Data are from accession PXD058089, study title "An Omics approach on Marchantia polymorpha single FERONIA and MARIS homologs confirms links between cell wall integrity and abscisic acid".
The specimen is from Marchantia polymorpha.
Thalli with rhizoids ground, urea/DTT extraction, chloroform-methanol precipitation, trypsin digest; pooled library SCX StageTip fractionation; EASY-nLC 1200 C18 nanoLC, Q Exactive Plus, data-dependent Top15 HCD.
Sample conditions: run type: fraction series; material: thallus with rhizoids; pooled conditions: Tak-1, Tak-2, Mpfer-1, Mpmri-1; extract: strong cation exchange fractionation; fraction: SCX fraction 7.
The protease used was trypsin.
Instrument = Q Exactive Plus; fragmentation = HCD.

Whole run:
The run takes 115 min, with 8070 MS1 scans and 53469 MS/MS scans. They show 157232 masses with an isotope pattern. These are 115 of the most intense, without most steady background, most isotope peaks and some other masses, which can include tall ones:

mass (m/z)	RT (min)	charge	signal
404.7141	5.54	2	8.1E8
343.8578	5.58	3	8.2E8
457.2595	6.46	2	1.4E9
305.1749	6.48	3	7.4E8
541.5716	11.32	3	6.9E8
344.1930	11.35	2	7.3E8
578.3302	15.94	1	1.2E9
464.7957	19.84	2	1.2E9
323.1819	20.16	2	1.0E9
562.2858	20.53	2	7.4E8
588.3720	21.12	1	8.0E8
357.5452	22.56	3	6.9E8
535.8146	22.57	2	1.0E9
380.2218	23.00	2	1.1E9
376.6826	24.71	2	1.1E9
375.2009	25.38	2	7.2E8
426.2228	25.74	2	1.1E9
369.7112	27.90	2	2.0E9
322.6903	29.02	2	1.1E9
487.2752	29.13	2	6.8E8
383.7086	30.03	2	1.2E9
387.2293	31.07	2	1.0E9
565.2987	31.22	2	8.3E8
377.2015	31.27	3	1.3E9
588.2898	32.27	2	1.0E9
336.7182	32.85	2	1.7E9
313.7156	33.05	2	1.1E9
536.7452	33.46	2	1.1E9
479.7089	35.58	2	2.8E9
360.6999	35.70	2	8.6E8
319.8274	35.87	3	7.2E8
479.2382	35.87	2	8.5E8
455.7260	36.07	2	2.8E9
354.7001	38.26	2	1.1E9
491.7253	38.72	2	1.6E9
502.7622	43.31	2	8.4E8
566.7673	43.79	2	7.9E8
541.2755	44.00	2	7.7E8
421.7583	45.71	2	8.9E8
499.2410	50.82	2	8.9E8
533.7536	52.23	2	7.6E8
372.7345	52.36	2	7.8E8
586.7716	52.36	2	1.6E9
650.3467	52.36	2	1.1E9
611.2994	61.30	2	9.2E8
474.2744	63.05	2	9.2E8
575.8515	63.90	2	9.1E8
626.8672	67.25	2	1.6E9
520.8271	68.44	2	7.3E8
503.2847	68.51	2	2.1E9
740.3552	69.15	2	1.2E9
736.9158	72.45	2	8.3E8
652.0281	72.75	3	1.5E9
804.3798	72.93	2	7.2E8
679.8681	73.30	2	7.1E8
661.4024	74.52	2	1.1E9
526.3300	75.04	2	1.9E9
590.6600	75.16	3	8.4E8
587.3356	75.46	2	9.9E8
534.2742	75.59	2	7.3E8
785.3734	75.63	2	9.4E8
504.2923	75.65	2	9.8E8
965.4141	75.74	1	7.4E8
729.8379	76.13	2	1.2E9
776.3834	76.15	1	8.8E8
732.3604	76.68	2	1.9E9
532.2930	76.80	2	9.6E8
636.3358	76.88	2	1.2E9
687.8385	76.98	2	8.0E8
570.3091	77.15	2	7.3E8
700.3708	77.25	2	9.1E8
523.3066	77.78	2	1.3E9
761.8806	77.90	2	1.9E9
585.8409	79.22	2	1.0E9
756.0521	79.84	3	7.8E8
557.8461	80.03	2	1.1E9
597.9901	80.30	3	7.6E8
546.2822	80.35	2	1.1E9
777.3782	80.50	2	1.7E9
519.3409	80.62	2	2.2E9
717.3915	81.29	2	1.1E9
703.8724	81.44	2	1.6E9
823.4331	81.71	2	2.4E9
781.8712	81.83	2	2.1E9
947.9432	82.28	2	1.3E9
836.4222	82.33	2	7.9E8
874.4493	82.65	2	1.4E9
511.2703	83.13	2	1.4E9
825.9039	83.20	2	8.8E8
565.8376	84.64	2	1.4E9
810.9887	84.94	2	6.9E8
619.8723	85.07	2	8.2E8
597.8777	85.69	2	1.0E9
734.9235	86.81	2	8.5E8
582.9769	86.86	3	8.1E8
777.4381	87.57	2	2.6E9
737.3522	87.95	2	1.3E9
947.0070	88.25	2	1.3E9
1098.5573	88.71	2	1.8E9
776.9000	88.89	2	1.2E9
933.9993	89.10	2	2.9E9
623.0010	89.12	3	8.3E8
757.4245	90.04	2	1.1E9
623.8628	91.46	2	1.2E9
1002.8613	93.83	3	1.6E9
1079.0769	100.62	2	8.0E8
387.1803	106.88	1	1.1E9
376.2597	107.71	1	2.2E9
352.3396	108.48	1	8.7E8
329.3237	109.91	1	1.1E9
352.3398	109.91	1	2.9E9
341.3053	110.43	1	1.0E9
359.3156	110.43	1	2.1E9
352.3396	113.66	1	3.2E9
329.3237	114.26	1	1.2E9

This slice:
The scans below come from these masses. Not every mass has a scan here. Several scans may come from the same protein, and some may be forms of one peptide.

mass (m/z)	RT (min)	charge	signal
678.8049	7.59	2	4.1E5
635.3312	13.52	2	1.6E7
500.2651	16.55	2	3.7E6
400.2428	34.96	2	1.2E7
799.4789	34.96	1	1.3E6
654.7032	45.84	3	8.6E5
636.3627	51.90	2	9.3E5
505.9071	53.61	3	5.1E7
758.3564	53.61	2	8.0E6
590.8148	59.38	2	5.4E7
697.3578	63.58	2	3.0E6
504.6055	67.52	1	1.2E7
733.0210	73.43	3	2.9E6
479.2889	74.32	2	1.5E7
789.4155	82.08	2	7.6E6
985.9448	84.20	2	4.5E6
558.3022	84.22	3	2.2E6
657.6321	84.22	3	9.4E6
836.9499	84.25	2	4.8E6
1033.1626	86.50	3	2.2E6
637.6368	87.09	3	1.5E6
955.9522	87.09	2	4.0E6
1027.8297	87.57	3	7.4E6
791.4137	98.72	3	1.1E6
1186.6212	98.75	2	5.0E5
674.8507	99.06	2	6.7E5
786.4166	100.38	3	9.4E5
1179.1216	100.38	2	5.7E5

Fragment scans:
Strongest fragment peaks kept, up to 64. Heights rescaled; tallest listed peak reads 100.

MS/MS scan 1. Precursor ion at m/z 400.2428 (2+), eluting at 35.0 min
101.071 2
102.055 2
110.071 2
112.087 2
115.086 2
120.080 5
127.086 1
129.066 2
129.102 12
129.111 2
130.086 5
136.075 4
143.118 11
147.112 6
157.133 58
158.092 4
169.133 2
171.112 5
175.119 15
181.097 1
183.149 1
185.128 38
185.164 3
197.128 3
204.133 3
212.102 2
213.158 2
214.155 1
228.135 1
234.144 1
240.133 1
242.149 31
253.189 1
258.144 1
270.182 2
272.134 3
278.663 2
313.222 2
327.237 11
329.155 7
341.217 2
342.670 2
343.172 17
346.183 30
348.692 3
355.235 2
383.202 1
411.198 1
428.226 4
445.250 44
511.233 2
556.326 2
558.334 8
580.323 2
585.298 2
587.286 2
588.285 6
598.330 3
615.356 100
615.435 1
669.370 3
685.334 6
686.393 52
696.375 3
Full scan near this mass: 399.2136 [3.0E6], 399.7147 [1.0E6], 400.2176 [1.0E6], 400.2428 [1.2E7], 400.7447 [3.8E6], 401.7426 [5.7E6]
Best hit: LAGLVGNR (0.99)
Fragment annotation:
* 101.071 = AG-CO internal
* 112.087 = Imm-R-NH3
* 129.066 = AG internal
* 143.118 = GL-CO internal
* 157.133 = a2
* 158.092 = y1-NH3
* 171.112 = GL internal
* 175.119 = y1
* 185.128 = b2
* 185.164 = LV-CO internal
* 213.158 = LV internal
* 214.155 = a3
* 242.149 = b3
* 270.182 = GLV internal
* 272.134 = y2-NH3
* 327.237 = a4
* 329.155 = y3-NH3
* 341.217 = AGLV internal
* 346.183 = y3
* 355.235 = b4
* 428.226 = y4-NH3
* 445.250 = y4
* 558.334 = y5
* 598.330 = y6-NH3
* 615.356 = y6
* 669.370 = y7-NH3
* 686.393 = y7

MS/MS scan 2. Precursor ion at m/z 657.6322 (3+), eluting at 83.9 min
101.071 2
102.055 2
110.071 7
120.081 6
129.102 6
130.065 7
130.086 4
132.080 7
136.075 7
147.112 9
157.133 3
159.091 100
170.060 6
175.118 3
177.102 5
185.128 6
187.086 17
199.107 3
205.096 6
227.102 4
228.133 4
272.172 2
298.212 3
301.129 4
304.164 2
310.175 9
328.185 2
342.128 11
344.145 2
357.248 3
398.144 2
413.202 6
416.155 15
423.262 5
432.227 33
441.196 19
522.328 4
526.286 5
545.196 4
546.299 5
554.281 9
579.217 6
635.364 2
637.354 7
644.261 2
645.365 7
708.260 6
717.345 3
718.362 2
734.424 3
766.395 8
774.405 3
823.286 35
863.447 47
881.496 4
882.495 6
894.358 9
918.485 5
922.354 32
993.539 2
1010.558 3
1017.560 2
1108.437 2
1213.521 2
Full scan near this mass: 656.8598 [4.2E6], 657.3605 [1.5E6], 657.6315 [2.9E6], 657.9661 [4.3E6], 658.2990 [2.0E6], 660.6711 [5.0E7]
Best hit: DYHYEDVWPEDVIYK (0.99)
Fragment annotation:
* 102.055 = Imm-E
* 110.071 = Imm-H
* 129.102 = y1-H2O
* 130.086 = y1-NH3
* 136.075 = Imm-Y
* 147.112 = y1
* 159.091 = Imm-W
* 199.107 = PE-CO internal
* 227.102 = PE internal
* 301.129 = YH internal
* 310.175 = y2
* 328.185 = DVI internal
* 342.128 = PED internal
* 344.145 = EDV internal
* 398.144 = b3-H2O
* 416.155 = b3
* 423.262 = y3
* 432.227 = y7++
* 441.196 = PEDV internal
* 522.328 = y4
* 545.196 = HYED internal
* 554.281 = PEDVI internal
* 579.217 = b4
* 637.354 = y5
* 708.260 = b5
* 717.345 = PEDVIY internal
* 766.395 = y6
* 823.286 = b6
* 863.447 = y7
* 894.358 = a7
* 922.354 = b7
* 1108.437 = b8

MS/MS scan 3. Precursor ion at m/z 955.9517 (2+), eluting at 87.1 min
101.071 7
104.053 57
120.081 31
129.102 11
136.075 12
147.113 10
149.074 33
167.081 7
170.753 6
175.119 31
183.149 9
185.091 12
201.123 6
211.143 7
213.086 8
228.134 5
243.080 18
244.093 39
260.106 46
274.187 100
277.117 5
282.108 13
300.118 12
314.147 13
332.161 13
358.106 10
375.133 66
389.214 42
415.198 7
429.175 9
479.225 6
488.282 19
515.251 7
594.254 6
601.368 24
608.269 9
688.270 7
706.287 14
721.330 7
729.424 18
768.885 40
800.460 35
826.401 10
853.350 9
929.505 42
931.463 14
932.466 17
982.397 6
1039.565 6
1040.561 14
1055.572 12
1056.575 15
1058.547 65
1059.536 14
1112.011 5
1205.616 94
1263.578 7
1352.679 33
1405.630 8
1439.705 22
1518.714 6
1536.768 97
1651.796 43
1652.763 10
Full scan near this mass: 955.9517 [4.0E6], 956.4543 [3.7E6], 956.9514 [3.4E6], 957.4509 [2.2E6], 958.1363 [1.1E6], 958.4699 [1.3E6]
Best hit: MQDPSFFEEAQLVDVR (0.99)
Fragment annotation:
* 101.071 = Imm-Q
* 104.053 = Imm-M
* 120.081 = Imm-F
* 167.081 = PS-H2O internal
* 175.119 = y1
* 185.091 = PS internal
* 213.086 = DP internal
* 243.080 = b2-NH3
* 244.093 = QD internal
* 260.106 = b2
* 274.187 = y2
* 277.117 = FE internal
* 282.108 = DPS-H2O internal
* 300.118 = DPS internal
* 314.147 = PSF-H2O internal
* 332.161 = PSF internal
* 358.106 = b3-NH3
* 375.133 = b3
* 389.214 = y3
* 479.225 = PSFF internal
* 488.282 = y4
* 601.368 = y5
* 608.269 = PSFFE internal
* 688.270 = b6-H2O
* 706.287 = b6
* 729.424 = y6
* 768.885 = y13++
* 800.460 = y7
* 826.401 = y14++
* 853.350 = b7
* 929.505 = y8
* 982.397 = b8
* 1058.547 = y9
* 1205.616 = y10
* 1352.679 = y11
* 1439.705 = y12
* 1536.768 = y13
* 1651.796 = y14

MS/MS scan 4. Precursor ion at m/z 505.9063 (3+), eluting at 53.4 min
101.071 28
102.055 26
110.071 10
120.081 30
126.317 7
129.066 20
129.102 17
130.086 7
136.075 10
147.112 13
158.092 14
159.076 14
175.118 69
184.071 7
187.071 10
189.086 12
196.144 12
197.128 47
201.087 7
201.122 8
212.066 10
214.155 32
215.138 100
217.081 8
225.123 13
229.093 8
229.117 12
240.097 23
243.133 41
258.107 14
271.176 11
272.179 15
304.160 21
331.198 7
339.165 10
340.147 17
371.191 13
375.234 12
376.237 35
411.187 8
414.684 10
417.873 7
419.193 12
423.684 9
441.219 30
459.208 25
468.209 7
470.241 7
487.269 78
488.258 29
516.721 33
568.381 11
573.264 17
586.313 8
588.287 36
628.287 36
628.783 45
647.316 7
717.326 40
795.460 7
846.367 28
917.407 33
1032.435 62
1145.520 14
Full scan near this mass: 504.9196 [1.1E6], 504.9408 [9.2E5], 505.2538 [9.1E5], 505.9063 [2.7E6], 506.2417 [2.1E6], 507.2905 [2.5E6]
Best hit: LEQIDAEEFHER (0.99)
Fragment annotation:
* 101.071 = Imm-Q
* 102.055 = Imm-E
* 110.071 = Imm-H
* 120.081 = Imm-F
* 158.092 = y1-NH3
* 159.076 = DA-CO internal
* 175.118 = y1
* 187.071 = DA internal
* 201.087 = AE internal
* 201.122 = ID-CO internal
* 215.138 = a2
* 225.123 = b2-H2O
* 229.117 = ID internal
* 240.097 = EQ-H2O internal
* 243.133 = b2
* 258.107 = EQ internal
* 304.160 = y2
* 371.191 = b3
* 414.684 = y6-H2O++
* 423.684 = y6++
* 441.219 = y3
* 459.208 = y7++
* 468.209 = y11+++
* 516.721 = y8++
* 573.264 = y9++
* 588.287 = y4
* 628.287 = y10-H2O++
* 628.783 = y10-NH3++
* 717.326 = y5
* 846.367 = y6
* 917.407 = y7
* 1032.435 = y8
* 1145.520 = y9

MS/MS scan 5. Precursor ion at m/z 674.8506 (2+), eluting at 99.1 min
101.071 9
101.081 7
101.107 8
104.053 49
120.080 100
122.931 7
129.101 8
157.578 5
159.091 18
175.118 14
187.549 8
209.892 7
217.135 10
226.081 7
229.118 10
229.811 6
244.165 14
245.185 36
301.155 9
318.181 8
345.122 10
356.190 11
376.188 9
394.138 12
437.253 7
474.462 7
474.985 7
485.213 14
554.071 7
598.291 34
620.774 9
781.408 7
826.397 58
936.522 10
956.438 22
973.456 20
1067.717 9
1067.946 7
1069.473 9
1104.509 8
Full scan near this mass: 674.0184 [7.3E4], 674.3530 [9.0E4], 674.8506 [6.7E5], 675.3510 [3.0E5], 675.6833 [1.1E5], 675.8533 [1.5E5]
Best hit: NQQNLIDFMII (0.99)
Fragment annotation:
* 101.071 = Imm-Q
* 104.053 = Imm-M
* 120.080 = Imm-F
* 226.081 = b2-NH3
* 229.118 = ID internal
* 245.185 = y2
* 356.190 = QNL internal
* 394.138 = DFM internal
* 485.213 = b4
* 598.291 = b5
* 826.397 = b7
* 956.438 = b8-NH3
* 973.456 = b8
* 1104.509 = b9

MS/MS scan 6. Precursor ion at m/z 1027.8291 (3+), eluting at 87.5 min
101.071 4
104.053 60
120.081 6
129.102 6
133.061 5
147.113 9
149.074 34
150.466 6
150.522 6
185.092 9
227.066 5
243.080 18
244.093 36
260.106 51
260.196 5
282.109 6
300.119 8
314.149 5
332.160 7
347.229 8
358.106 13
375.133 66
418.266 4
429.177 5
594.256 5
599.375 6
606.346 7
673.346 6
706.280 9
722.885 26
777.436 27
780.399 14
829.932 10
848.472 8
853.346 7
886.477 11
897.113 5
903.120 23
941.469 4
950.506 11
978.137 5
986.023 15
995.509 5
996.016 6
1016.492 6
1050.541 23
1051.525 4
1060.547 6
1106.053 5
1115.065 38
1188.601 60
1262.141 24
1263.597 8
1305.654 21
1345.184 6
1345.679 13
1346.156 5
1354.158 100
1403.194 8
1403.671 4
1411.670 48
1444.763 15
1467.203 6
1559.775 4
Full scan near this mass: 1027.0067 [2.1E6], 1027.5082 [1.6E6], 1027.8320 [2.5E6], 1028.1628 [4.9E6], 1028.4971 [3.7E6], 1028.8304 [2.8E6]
Relative to scan 3, the neutral mass is about 1170.58 Da heavier. Recurring here: scan 3's b2, b3, b6 and b7. Shifted by that mass: scan 3's y2 to 1444.763 (y13 here), y3 to 1559.775 (y14 here).
Best hit: MQDPSFFEEAQLVDVREPDEISTASIK (0.99)
Fragment annotation:
* 101.071 = Imm-Q
* 104.053 = Imm-M
* 120.081 = Imm-F
* 129.102 = y1-H2O
* 147.113 = y1
* 185.092 = PS internal
* 243.080 = b2-NH3
* 244.093 = QD internal
* 260.106 = b2
* 260.196 = y2
* 282.109 = DPS-H2O internal
* 300.119 = DPS internal
* 314.149 = PSF-H2O internal
* 332.160 = PSF internal
* 347.229 = y3
* 358.106 = b3-NH3
* 375.133 = b3
* 418.266 = y4
* 606.346 = y6
* 673.346 = y12++
* 706.280 = b6
* 722.885 = y13++
* 780.399 = y14++
* 829.932 = y15++
* 848.472 = y8
* 853.346 = b7
* 886.477 = y16++
* 903.120 = y24+++
* 950.506 = y17++
* 986.023 = y18++
* 1050.541 = y19++
* 1060.547 = y10
* 1106.053 = y20-H2O++
* 1115.065 = y20++
* 1188.601 = y21++
* 1262.141 = y22++
* 1305.654 = y23++
* 1345.184 = y24-H2O++
* 1345.679 = y24-H2O++ M+1
* 1444.763 = y13
* 1467.203 = y26-NH3++
* 1559.775 = y14

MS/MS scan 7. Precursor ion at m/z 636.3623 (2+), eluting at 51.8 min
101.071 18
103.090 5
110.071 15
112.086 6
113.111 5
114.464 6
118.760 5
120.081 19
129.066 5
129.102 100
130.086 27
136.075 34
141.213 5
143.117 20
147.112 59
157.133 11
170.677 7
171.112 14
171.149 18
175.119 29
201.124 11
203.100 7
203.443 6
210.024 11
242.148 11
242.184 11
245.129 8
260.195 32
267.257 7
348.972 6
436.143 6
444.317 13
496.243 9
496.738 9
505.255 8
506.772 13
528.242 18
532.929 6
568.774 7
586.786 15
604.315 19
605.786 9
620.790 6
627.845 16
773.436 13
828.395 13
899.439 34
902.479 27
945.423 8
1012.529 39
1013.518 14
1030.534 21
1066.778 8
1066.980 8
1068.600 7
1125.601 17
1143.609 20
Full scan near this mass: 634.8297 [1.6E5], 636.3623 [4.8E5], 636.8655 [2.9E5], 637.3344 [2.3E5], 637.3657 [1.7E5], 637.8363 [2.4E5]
Best hit: KLEQLVDGELK (0.60)
Fragment annotation:
* 101.071 = Imm-Q
* 129.102 = y1-H2O
* 130.086 = y1-NH3
* 147.112 = y1
* 242.184 = b2
* 260.195 = y2
* 506.772 = b9++
* 627.845 = precursor-NH3++
* 773.436 = y7
* 1012.529 = b9
* 1013.518 = y9-NH3
* 1030.534 = y9
* 1125.601 = b10
* 1143.609 = y10

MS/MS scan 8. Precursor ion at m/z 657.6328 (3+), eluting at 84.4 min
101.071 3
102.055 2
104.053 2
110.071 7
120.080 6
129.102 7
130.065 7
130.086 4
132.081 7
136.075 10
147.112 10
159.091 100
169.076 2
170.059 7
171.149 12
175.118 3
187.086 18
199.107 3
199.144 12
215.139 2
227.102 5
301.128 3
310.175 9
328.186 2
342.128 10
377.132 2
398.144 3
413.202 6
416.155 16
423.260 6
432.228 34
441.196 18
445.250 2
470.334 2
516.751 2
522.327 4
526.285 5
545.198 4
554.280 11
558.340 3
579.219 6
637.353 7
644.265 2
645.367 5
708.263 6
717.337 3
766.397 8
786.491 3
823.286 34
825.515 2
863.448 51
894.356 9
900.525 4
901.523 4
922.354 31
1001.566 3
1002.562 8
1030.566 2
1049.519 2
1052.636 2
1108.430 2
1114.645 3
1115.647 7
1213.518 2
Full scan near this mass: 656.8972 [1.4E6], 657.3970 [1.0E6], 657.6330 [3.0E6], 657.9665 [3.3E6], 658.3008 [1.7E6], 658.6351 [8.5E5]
Same precursor as scan 2. The peaks in common include that scan's y1, y2, y3, y4, y5, y6, y7 and y7++.
Best hit: DYHYEDVWPEDVIYK (0.99)
Fragment annotation:
* 102.055 = Imm-E
* 110.071 = Imm-H
* 129.102 = y1-H2O
* 130.086 = y1-NH3
* 136.075 = Imm-Y
* 147.112 = y1
* 159.091 = Imm-W
* 199.107 = PE-CO internal
* 227.102 = PE internal
* 301.128 = YH internal
* 310.175 = y2
* 328.186 = DVI internal
* 342.128 = PED internal
* 398.144 = b3-H2O
* 416.155 = b3
* 423.260 = y3
* 432.228 = y7++
* 441.196 = PEDV internal
* 516.751 = y8-NH3++
* 522.327 = y4
* 545.198 = HYED internal
* 554.280 = PEDVI internal
* 579.219 = b4
* 637.353 = y5
* 708.263 = b5
* 766.397 = y6
* 823.286 = b6
* 863.448 = y7
* 894.356 = a7
* 922.354 = b7
* 1049.519 = y8
* 1108.430 = b8

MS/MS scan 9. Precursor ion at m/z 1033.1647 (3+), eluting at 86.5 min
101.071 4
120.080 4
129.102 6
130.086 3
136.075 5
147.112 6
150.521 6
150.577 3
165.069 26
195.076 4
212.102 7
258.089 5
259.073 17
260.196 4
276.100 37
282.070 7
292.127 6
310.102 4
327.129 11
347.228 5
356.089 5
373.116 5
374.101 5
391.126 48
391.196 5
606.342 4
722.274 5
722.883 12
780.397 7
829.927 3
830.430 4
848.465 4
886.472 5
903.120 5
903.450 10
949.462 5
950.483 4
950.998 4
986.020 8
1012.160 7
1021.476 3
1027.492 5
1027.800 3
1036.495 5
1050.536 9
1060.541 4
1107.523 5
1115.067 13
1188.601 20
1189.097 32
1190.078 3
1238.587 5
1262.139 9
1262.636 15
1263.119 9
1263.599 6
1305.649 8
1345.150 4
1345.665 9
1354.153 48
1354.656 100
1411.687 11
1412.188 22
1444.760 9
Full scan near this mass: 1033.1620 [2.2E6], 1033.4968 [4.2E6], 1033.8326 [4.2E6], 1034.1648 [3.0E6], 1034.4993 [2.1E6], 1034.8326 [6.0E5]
Relative to scan 6, the neutral mass is about 16.01 Da heavier. The peaks in common include scan 6's y16++, y18++, y19++, y20++, y21++, y22++, y23++ and y24+++. Moved by the same mass: that scan's b6 to 722.274.
Best hit: M(ox)QDPSFFEEAQLVDVREPDEISTASIK (0.99)
Fragment annotation:
* 101.071 = Imm-Q
* 120.080 = Imm-F
* 129.102 = y1-H2O
* 130.086 = y1-NH3
* 147.112 = y1
* 212.102 = b2-CH4SO
* 258.089 = b2-H2O
* 259.073 = b2-NH3
* 260.196 = y2
* 276.100 = b2
* 327.129 = b3-CH4SO
* 347.228 = y3
* 373.116 = b3-H2O
* 374.101 = b3-NH3
* 391.126 = b3
* 606.342 = y6
* 722.274 = b6
* 722.883 = y13++
* 780.397 = y14++
* 829.927 = y15++
* 830.430 = y15++ M+1
* 848.465 = y8
* 886.472 = y16++
* 903.120 = y24+++
* 903.450 = y24+++ M+1
* 986.020 = y18++
* 1027.492 = precursor-NH3+++
* 1050.536 = y19++
* 1060.541 = y10
* 1115.067 = y20++
* 1188.601 = y21++
* 1189.097 = y21++ M+1
* 1262.139 = y22++
* 1262.636 = y22++ M+1
* 1305.649 = y23++
* 1345.150 = y24-H2O++
* 1345.665 = y24-NH3++
* 1354.153 = y24++
* 1354.656 = y24++ M+1
* 1411.687 = y25++
* 1412.188 = y25++ M+1
* 1444.760 = y13

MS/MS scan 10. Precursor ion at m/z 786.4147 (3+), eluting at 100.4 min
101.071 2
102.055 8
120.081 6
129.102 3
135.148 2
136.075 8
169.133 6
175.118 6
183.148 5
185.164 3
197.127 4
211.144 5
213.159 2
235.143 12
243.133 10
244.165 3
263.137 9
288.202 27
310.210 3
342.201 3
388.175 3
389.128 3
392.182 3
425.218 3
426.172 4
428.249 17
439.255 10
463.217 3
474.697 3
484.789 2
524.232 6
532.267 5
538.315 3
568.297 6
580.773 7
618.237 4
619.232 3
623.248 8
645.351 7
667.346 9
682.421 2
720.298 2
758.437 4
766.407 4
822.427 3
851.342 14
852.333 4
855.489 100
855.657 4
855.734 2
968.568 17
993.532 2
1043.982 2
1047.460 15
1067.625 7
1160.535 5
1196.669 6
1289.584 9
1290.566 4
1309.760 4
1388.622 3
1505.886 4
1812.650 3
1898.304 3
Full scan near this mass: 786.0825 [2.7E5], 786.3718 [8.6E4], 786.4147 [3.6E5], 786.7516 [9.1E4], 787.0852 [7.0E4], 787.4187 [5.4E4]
Best hit: YVEAC(cam)PMPVLEVLPLIEDIR as its M+1 isotope (0.99)
Fragment annotation:
* 102.055 = Imm-E
* 136.075 = Imm-Y
* 169.133 = PV-CO internal
* 175.118 = y1
* 183.148 = LP-CO internal
* 185.164 = VL-CO internal
* 197.127 = PV internal
* 211.144 = LP internal
* 213.159 = VL internal
* 235.143 = a2
* 243.133 = LE internal
* 263.137 = b2
* 288.202 = y2
* 310.210 = PVL internal
* 342.201 = VLE internal
* 389.128 = C(cam)PM internal
* 392.182 = b3
* 425.218 = PMPV internal
* 428.249 = y7++
* 439.255 = PVLE internal
* 463.217 = b4
* 484.789 = y8++
* 532.267 = y4
* 568.297 = PLIED internal
* 623.248 = b5
* 645.351 = y5
* 667.346 = PMPVLE internal
* 720.298 = b6
* 758.437 = y6
* 851.342 = b7
* 855.489 = y7
* 968.568 = y8
* 1047.460 = b9
* 1067.625 = y9
* 1160.535 = b10
* 1196.669 = y10
* 1289.584 = b11
* 1309.760 = y11
* 1505.886 = y13

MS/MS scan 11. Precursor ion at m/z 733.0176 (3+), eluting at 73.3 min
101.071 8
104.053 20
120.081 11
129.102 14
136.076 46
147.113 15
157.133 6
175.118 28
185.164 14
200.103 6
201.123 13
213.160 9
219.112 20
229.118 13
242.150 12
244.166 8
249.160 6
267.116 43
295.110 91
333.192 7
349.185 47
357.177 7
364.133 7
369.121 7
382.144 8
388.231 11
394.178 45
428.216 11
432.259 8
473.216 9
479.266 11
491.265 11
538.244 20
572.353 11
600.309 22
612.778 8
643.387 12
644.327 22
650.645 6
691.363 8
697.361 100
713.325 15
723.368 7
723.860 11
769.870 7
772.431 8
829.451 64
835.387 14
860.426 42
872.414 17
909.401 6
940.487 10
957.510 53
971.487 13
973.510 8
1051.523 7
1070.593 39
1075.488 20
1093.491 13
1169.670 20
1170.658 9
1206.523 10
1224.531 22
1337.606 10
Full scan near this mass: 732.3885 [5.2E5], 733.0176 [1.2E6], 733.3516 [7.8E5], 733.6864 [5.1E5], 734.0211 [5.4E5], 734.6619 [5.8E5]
Best hit: DSGGHPLTSGPSMIYPPDNVR (0.90)
Fragment annotation:
* 104.053 = Imm-M
* 136.076 = Imm-Y
* 175.118 = y1
* 349.185 = y6++
* 388.231 = y3
* 538.244 = b12-H2O++
* 600.309 = y5
* 697.361 = y6
* 860.426 = y7
* 909.401 = b10
* 973.510 = y8
* 1075.488 = b12-H2O
* 1093.491 = b12
* 1206.523 = b13-H2O
* 1224.531 = b13
* 1337.606 = b14

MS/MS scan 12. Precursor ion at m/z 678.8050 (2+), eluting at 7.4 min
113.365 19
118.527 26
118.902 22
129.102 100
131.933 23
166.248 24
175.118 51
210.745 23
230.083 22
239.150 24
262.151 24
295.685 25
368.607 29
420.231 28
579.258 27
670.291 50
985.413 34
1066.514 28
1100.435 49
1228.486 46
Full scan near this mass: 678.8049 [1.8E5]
Best hit: KQDNSETYESR (0.99)
Fragment annotation:
* 175.118 = y1
* 239.150 = b2-H2O
* 262.151 = y2
* 670.291 = precursor-NH3++
* 985.413 = y8
* 1100.435 = y9
* 1228.486 = y10

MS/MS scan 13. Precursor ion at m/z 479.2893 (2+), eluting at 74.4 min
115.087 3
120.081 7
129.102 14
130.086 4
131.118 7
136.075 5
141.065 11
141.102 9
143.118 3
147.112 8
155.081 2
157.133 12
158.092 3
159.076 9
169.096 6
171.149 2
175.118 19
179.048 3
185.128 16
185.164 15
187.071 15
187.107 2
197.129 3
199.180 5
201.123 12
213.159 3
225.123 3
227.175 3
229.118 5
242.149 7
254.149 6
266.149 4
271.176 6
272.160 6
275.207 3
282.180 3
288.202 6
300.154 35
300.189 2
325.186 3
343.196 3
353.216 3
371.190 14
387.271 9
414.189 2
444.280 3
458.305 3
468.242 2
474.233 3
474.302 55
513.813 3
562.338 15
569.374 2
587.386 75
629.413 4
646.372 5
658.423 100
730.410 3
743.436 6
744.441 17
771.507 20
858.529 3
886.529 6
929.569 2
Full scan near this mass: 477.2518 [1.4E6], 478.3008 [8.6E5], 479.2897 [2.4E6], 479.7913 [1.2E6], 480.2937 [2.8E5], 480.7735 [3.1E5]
Best hit: ADIALSVLR (0.99)
Fragment annotation:
* 157.133 = IA-CO internal
* 158.092 = y1-NH3
* 159.076 = a2
* 169.096 = SV-H2O internal
* 175.118 = y1
* 185.128 = IA internal
* 185.164 = VL-CO internal
* 187.071 = b2
* 187.107 = SV internal
* 201.123 = LS internal
* 213.159 = VL internal
* 229.118 = DI internal
* 271.176 = y2-NH3
* 272.160 = a3
* 282.180 = LSV-H2O internal
* 288.202 = y2
* 300.154 = b3
* 300.189 = LSV internal
* 343.196 = a4
* 371.190 = b4
* 387.271 = y3
* 474.302 = y4
* 569.374 = y5-H2O
* 587.386 = y5
* 658.423 = y6
* 771.507 = y7
* 886.529 = y8

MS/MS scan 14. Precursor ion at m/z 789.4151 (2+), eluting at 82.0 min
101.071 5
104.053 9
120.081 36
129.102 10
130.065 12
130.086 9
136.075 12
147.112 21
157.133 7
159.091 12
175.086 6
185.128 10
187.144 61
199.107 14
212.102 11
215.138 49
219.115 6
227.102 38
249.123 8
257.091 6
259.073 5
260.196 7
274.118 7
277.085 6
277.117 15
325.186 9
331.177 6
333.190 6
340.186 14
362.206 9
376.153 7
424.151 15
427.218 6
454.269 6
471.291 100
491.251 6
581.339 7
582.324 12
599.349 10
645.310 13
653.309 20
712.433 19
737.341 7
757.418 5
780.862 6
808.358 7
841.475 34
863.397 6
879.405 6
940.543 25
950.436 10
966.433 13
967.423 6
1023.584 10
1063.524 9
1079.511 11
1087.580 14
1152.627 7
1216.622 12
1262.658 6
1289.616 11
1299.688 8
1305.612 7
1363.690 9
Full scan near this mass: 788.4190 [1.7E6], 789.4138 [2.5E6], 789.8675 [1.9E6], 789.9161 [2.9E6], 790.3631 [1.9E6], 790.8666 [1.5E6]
Best hit: TLFEM(ox)VELQPNLK (0.99)
Fragment annotation:
* 101.071 = Imm-Q
* 104.053 = Imm-M
* 120.081 = Imm-F
* 129.102 = y1-H2O
* 130.086 = y1-NH3
* 147.112 = y1
* 187.144 = a2
* 212.102 = PN internal
* 215.138 = b2
* 249.123 = FE-CO internal
* 259.073 = EM(ox)-H2O internal
* 260.196 = y2
* 277.085 = EM(ox) internal
* 277.117 = FE internal
* 325.186 = PNL internal
* 362.206 = b3
* 376.153 = EM(ox)V internal
* 424.151 = FEM(ox) internal
* 454.269 = y4-NH3
* 471.291 = y4
* 491.251 = b4
* 582.324 = y5-NH3
* 599.349 = y5
* 712.433 = y6
* 757.418 = precursor-CH4SO++
* 841.475 = y7
* 940.543 = y8
* 1023.584 = y9-CH4SO
* 1087.580 = y9
* 1152.627 = y10-CH4SO
* 1216.622 = y10
* 1299.688 = y11-CH4SO
* 1363.690 = y11

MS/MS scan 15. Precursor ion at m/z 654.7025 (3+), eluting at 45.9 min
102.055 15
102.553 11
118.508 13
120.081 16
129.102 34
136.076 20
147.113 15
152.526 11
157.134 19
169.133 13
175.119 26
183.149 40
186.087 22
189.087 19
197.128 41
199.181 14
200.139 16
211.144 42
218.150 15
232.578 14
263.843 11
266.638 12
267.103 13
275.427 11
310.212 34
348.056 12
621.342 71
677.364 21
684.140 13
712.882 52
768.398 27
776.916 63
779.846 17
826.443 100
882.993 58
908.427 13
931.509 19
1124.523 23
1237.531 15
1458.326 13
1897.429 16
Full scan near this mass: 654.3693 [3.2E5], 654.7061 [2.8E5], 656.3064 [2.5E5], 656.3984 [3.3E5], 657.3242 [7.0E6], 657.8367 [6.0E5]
Best hit: VPIVQANGAGRPVTASPQAK as its M+1 isotope (0.90)
Fragment annotation:
* 129.102 = y1-H2O
* 147.113 = y1
* 169.133 = a2
* 183.149 = PI-CO internal
* 186.087 = AN internal
* 197.128 = b2
* 200.139 = y2-H2O
* 211.144 = PI internal
* 218.150 = y2
* 310.212 = b3
* 621.342 = y19+++
* 677.364 = y14++
* 712.882 = y15++
* 768.398 = y16-NH3++
* 776.916 = y16++
* 826.443 = y17++
* 882.993 = y18++
* 931.509 = y19++

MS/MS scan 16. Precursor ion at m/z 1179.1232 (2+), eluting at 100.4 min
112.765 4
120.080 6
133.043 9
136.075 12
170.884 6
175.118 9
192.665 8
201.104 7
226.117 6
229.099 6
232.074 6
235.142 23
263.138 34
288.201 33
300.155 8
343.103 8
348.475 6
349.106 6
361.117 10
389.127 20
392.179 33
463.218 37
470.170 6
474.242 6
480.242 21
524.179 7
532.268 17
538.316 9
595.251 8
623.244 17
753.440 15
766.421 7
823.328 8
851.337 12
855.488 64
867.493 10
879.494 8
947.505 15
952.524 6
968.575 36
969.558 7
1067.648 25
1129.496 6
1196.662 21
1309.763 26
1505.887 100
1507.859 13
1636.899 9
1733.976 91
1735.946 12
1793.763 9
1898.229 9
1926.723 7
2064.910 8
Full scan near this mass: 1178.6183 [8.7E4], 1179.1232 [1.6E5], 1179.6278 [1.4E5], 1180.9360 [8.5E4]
Best hit: YVEAC(cam)PMPVLEVLPLIEDIR as its M+1 isotope (0.99)
Fragment annotation:
* 133.043 = Imm-C(cam)
* 136.075 = Imm-Y
* 175.118 = y1
* 201.104 = PM-CO internal
* 229.099 = PM internal
* 232.074 = AC(cam) internal
* 235.142 = a2
* 263.138 = b2
* 288.201 = y2
* 300.155 = VEA internal
* 343.103 = EAC(cam)-H2O internal
* 361.117 = EAC(cam) internal
* 389.127 = C(cam)PM internal
* 392.179 = b3
* 463.218 = b4
* 532.268 = y4
* 595.251 = a5
* 623.244 = b5
* 753.440 = y13++
* 851.337 = b7
* 855.488 = y7
* 867.493 = y15++
* 947.505 = y16++
* 968.575 = y8
* 1067.648 = y9
* 1309.763 = y11
* 1505.887 = y13
* 1733.976 = y15

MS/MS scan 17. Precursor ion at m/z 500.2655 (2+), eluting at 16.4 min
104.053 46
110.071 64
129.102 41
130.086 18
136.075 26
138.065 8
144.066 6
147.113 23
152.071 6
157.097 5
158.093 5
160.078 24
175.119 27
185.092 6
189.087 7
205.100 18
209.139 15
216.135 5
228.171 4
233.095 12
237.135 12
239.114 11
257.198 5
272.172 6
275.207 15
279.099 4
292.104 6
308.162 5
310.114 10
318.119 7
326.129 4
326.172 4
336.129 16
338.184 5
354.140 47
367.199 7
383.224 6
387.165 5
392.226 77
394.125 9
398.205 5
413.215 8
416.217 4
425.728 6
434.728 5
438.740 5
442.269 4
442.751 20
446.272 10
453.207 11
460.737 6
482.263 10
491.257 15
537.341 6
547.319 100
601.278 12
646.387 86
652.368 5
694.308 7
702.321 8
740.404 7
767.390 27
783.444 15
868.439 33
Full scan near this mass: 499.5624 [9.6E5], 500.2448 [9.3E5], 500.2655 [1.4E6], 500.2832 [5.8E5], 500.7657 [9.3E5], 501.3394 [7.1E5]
Best hit: DTHVTTAVR (0.99)
Fragment annotation:
* 110.071 = Imm-H
* 158.093 = y1-NH3
* 175.119 = y1
* 189.087 = a2
* 209.139 = HV-CO internal
* 237.135 = HV internal
* 239.114 = TH internal
* 336.129 = b3-H2O
* 338.184 = THV internal
* 354.140 = b3
* 383.224 = y7-H2O++
* 392.226 = y7++
* 442.751 = y8++
* 446.272 = y4
* 453.207 = b4
* 491.257 = precursor-H2O++
* 547.319 = y5
* 646.387 = y6
* 783.444 = y7

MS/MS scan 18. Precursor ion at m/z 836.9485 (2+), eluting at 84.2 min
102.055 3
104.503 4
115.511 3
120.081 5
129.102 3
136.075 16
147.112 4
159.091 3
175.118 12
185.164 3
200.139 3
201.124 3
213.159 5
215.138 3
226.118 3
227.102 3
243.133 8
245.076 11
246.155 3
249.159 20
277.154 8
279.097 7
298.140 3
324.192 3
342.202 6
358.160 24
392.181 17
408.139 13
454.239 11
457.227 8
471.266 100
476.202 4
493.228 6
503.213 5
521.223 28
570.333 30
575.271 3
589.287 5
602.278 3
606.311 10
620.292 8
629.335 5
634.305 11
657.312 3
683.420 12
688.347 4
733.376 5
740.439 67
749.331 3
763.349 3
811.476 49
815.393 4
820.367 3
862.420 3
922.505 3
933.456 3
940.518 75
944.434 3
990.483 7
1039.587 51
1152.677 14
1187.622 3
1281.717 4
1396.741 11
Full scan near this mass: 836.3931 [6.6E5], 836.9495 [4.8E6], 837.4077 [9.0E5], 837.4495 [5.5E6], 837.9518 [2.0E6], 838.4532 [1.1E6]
Best hit: LYDELVEAGLVPQAR (0.99)
Fragment annotation:
* 102.055 = Imm-E
* 136.075 = Imm-Y
* 175.118 = y1
* 185.164 = LV-CO internal
* 213.159 = LV internal
* 215.138 = EL-CO internal
* 226.118 = PQ internal
* 243.133 = EL internal
* 245.076 = DE internal
* 246.155 = y2
* 249.159 = a2
* 277.154 = b2
* 279.097 = YD internal
* 324.192 = ELV-H2O internal
* 342.202 = ELV internal
* 358.160 = DEL internal
* 392.181 = b3
* 408.139 = YDE internal
* 454.239 = y4-NH3
* 457.227 = DELV internal
* 471.266 = y4
* 493.228 = a4
* 503.213 = b4-H2O
* 521.223 = b4
* 570.333 = y5
* 606.311 = a5
* 634.305 = b5
* 683.420 = y6
* 733.376 = b6
* 740.439 = y7
* 811.476 = y8
* 862.420 = b7
* 922.505 = y9-H2O
* 933.456 = b8
* 940.518 = y9
* 990.483 = b9
* 1039.587 = y10
* 1152.677 = y11
* 1281.717 = y12
* 1396.741 = y13

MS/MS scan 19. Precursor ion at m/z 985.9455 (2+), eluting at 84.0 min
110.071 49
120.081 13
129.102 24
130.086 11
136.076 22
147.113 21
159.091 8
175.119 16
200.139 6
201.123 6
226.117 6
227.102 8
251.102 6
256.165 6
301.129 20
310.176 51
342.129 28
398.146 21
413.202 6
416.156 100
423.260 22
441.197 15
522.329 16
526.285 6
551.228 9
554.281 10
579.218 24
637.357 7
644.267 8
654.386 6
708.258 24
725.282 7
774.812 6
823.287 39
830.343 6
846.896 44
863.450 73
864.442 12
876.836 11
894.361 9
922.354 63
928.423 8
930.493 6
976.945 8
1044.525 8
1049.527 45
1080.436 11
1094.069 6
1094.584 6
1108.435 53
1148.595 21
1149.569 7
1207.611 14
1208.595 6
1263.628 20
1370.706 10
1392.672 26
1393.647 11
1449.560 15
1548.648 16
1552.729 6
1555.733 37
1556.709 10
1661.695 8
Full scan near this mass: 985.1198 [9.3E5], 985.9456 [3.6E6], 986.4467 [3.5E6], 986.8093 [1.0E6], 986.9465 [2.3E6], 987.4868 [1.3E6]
The same neutral mass as scan 8, in a different charge state and at about the same time. Shared peaks include scan 8's b8, y1, y2, y3, y4, y5, y7 and y8.
Best hit: DYHYEDVWPEDVIYK (0.99)
Fragment annotation:
* 110.071 = Imm-H
* 129.102 = y1-H2O
* 130.086 = y1-NH3
* 136.076 = Imm-Y
* 147.113 = y1
* 159.091 = Imm-W
* 227.102 = PE internal
* 251.102 = a2
* 301.129 = YH internal
* 310.176 = y2
* 342.129 = PED internal
* 398.146 = b3-H2O
* 416.156 = b3
* 423.260 = y3
* 441.197 = PEDV internal
* 522.329 = y4
* 554.281 = PEDVI internal
* 579.218 = b4
* 637.357 = y5
* 708.258 = b5
* 725.282 = b11++
* 774.812 = b12++
* 823.287 = b6
* 846.896 = y13++
* 863.450 = y7
* 894.361 = a7
* 922.354 = b7
* 928.423 = y14++
* 976.945 = precursor-H2O++
* 1049.527 = y8
* 1080.436 = a8
* 1108.435 = b8
* 1148.595 = y9
* 1263.628 = y10
* 1392.672 = y11
* 1449.560 = b11
* 1555.733 = y12
* 1661.695 = b13

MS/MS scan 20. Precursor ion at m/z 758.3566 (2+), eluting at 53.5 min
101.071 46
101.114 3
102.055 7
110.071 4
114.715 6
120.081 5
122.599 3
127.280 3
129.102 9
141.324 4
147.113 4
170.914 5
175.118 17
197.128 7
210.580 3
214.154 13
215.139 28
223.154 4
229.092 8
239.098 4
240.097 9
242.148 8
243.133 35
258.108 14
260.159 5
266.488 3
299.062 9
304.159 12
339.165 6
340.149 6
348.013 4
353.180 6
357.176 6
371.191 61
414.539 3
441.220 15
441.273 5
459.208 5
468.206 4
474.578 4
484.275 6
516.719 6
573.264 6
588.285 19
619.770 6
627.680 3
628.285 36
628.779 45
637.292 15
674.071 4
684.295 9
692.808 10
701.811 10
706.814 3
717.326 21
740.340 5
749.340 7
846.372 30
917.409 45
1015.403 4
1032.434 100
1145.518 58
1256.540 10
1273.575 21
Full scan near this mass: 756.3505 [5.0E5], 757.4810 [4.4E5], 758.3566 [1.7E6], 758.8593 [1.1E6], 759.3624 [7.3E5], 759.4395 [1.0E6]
The same neutral mass as scan 4, at another charge and at about the same time. Shared peaks include that scan's y5, y6, y7, y7++, y8, y8++, y9 and y9++.
Best hit: LEQIDAEEFHER (0.99)
Fragment annotation:
* 101.071 = Imm-Q
* 102.055 = Imm-E
* 110.071 = Imm-H
* 120.081 = Imm-F
* 175.118 = y1
* 214.154 = QI-CO internal
* 215.139 = a2
* 240.097 = EQ-H2O internal
* 242.148 = QI internal
* 243.133 = b2
* 258.108 = EQ internal
* 304.159 = y2
* 353.180 = b3-H2O
* 357.176 = QID internal
* 371.191 = b3
* 441.220 = y3
* 459.208 = y7++
* 484.275 = b4
* 516.719 = y8++
* 573.264 = y9++
* 588.285 = y4
* 628.285 = y10-H2O++
* 628.779 = y10-NH3++
* 637.292 = y10++
* 692.808 = y11-H2O++
* 701.811 = y11++
* 717.326 = y5
* 846.372 = y6
* 917.409 = y7
* 1015.403 = y8-NH3
* 1032.434 = y8
* 1145.518 = y9
* 1256.540 = y10-NH3
* 1273.575 = y10

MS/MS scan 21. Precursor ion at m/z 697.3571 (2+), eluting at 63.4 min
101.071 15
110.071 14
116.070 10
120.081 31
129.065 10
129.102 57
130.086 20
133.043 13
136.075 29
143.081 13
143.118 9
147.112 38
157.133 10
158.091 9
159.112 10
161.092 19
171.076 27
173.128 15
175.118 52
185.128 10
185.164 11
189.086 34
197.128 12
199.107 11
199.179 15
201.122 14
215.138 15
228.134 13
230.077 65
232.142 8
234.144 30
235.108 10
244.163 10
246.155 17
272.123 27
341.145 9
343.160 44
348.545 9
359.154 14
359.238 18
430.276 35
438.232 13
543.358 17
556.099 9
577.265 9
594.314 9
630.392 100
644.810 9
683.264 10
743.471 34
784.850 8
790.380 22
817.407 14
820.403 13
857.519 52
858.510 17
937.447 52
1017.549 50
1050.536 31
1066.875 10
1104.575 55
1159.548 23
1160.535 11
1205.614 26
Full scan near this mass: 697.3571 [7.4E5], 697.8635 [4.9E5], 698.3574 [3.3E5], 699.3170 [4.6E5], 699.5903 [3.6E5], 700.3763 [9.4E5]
Best hit: STTSC(cam)NISIALAR (0.99)
Fragment annotation:
* 133.043 = Imm-C(cam)
* 157.133 = IA-CO internal
* 158.091 = y1-NH3
* 161.092 = a2
* 171.076 = b2-H2O
* 173.128 = IS-CO internal
* 175.118 = y1
* 185.128 = IA internal
* 189.086 = b2
* 201.122 = IS internal
* 228.134 = NI internal
* 246.155 = y2
* 272.123 = b3-H2O
* 359.154 = b4-H2O
* 359.238 = y3
* 430.276 = y4
* 543.358 = y5
* 594.314 = y11-H2O++
* 630.392 = y6
* 743.471 = y7
* 857.519 = y8
* 1017.549 = y9
* 1104.575 = y10
* 1205.614 = y11

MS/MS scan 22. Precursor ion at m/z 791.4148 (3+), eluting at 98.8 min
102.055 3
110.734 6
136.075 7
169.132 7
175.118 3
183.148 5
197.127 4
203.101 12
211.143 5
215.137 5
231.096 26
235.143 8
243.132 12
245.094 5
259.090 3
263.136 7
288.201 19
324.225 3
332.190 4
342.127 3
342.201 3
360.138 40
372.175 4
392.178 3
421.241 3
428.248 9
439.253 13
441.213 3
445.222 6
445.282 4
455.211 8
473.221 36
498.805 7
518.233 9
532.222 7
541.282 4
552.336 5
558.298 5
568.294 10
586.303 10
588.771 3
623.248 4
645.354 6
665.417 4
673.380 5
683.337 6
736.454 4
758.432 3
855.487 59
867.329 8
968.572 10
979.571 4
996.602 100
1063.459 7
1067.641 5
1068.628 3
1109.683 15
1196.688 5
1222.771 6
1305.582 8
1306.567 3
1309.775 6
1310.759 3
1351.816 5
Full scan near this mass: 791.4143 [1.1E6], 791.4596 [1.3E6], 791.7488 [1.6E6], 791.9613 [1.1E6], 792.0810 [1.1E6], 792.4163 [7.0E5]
Best hit: YVEAC(cam)PM(ox)PVLEVLPLIEDIR (0.99)
Fragment annotation:
* 102.055 = Imm-E
* 136.075 = Imm-Y
* 175.118 = y1
* 235.143 = a2
* 263.136 = b2
* 288.201 = y2
* 324.225 = LPL internal
* 342.201 = VLE internal
* 392.178 = b3
* 428.248 = y7++
* 439.253 = PVLE internal
* 441.213 = PM(ox)PV internal
* 568.294 = PLIED internal
* 623.248 = b5
* 645.354 = y5
* 683.337 = PM(ox)PVLE internal
* 758.432 = y6
* 855.487 = y7
* 867.329 = b7
* 968.572 = y8
* 1063.459 = b9
* 1067.641 = y9
* 1196.688 = y10
* 1305.582 = b11
* 1309.775 = y11

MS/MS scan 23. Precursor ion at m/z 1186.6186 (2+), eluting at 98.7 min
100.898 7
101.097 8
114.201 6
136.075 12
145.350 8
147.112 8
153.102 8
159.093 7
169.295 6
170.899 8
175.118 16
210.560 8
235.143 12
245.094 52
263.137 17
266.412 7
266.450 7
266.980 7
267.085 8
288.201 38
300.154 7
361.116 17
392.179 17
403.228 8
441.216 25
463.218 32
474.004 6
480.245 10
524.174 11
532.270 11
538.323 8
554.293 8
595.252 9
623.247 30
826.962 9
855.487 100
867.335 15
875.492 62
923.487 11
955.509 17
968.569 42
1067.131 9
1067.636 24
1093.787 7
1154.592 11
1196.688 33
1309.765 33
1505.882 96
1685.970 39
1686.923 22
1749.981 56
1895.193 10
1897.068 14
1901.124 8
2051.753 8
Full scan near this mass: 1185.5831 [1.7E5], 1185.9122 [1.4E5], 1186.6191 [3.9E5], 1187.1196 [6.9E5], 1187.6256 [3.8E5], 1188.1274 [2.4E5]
The same neutral mass as scan 22, at another charge and at about the same time. Recurring here: scan 22's b7, y1, y2, y7, y8, y9, y10 and y11.
Best hit: YVEAC(cam)PM(ox)PVLEVLPLIEDIR (0.99)
Fragment annotation:
* 136.075 = Imm-Y
* 175.118 = y1
* 235.143 = a2
* 245.094 = PM(ox) internal
* 263.137 = b2
* 288.201 = y2
* 300.154 = VEA internal
* 361.116 = EAC(cam) internal
* 392.179 = b3
* 403.228 = y3
* 441.216 = PM(ox)PV internal
* 463.218 = b4
* 532.270 = y4
* 538.323 = PVLEV internal
* 595.252 = a5
* 623.247 = b5
* 826.962 = y14++
* 855.487 = y7
* 867.335 = b7
* 875.492 = y15++
* 955.509 = y16++
* 968.569 = y8
* 1067.636 = y9
* 1196.688 = y10
* 1309.765 = y11
* 1505.882 = y13
* 1685.970 = y15-CH4SO
* 1749.981 = y15

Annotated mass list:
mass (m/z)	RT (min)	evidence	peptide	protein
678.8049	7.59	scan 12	KQDNSETYESR	ELYS-like domain-containing protein (A0A176VFS3)
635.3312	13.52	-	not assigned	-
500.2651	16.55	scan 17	DTHVTTAVR	non-specific serine/threonine protein kinase (A0A176VXF9)
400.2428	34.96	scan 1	LAGLVGNR	chlL
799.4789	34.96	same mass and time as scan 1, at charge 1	LAGLVGNR	chlL
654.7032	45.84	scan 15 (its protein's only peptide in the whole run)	VPIVQANGAGRPVTASPQAK as its M+1 isotope	RNA-polymerase II-associated protein 3-like C-terminal domain-containing protein (A0A176WRS1) (rests on one peptide)
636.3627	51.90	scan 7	KLEQLVDGELK (uncertain)	non-specific serine/threonine protein kinase (A0A176VXF9), if the peptide is right
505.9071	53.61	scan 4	LEQIDAEEFHER	Peptidylprolyl isomerase (A0A176WLW1)
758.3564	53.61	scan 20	LEQIDAEEFHER	Peptidylprolyl isomerase (A0A176WLW1)
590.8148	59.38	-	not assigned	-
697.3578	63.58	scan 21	STTSC(cam)NISIALAR	chlL
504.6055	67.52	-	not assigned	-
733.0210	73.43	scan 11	DSGGHPLTSGPSMIYPPDNVR	ELYS-like domain-containing protein (A0A176VFS3)
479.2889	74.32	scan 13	ADIALSVLR	ELYS-like domain-containing protein (A0A176VFS3)
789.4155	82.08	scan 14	TLFEM(ox)VELQPNLK	chlL
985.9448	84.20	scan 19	DYHYEDVWPEDVIYK	chlL
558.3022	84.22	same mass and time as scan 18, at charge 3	LYDELVEAGLVPQAR	ELYS-like domain-containing protein (A0A176VFS3)
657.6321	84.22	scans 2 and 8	DYHYEDVWPEDVIYK	chlL
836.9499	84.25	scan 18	LYDELVEAGLVPQAR	ELYS-like domain-containing protein (A0A176VFS3)
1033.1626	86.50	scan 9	M(ox)QDPSFFEEAQLVDVREPDEISTASIK	Peptidylprolyl isomerase (A0A176WLW1)
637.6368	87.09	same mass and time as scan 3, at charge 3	MQDPSFFEEAQLVDVR	Peptidylprolyl isomerase (A0A176WLW1)
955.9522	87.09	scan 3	MQDPSFFEEAQLVDVR	Peptidylprolyl isomerase (A0A176WLW1)
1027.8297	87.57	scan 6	MQDPSFFEEAQLVDVREPDEISTASIK	Peptidylprolyl isomerase (A0A176WLW1)
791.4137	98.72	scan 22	YVEAC(cam)PM(ox)PVLEVLPLIEDIR	chlL
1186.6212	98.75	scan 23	YVEAC(cam)PM(ox)PVLEVLPLIEDIR	chlL
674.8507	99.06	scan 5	NQQNLIDFMII	chlL
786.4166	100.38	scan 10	YVEAC(cam)PMPVLEVLPLIEDIR as its M+1 isotope	chlL
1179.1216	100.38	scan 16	YVEAC(cam)PMPVLEVLPLIEDIR as its M+1 isotope	chlL

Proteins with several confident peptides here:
- Scans 1, 2, 5, 8, 10, 14, 16, 19, 21, 22 and 23: 6 peptides of Light-independent protochlorophyllide reductase iron-sulfur ATP-binding protein (chlL, A0A2Z6DTA4). These scans cover residues 14-26, 62-76, 174-181, 191-210, 218-230 and 279-289 of its 289 residues.
- Scans 3, 4, 6, 9 and 20: 3 peptides of Peptidylprolyl isomerase (AXG93_2852s1140, A0A176WLW1). These scans cover residues 208-246 of its 319 residues.
- Scans 11, 12, 13 and 18: 4 peptides of ELYS-like domain-containing protein (AXG93_411s1160, A0A176VFS3). These scans cover residues 138-152, 401-421, 523-531 and 597-607 of its 781 residues.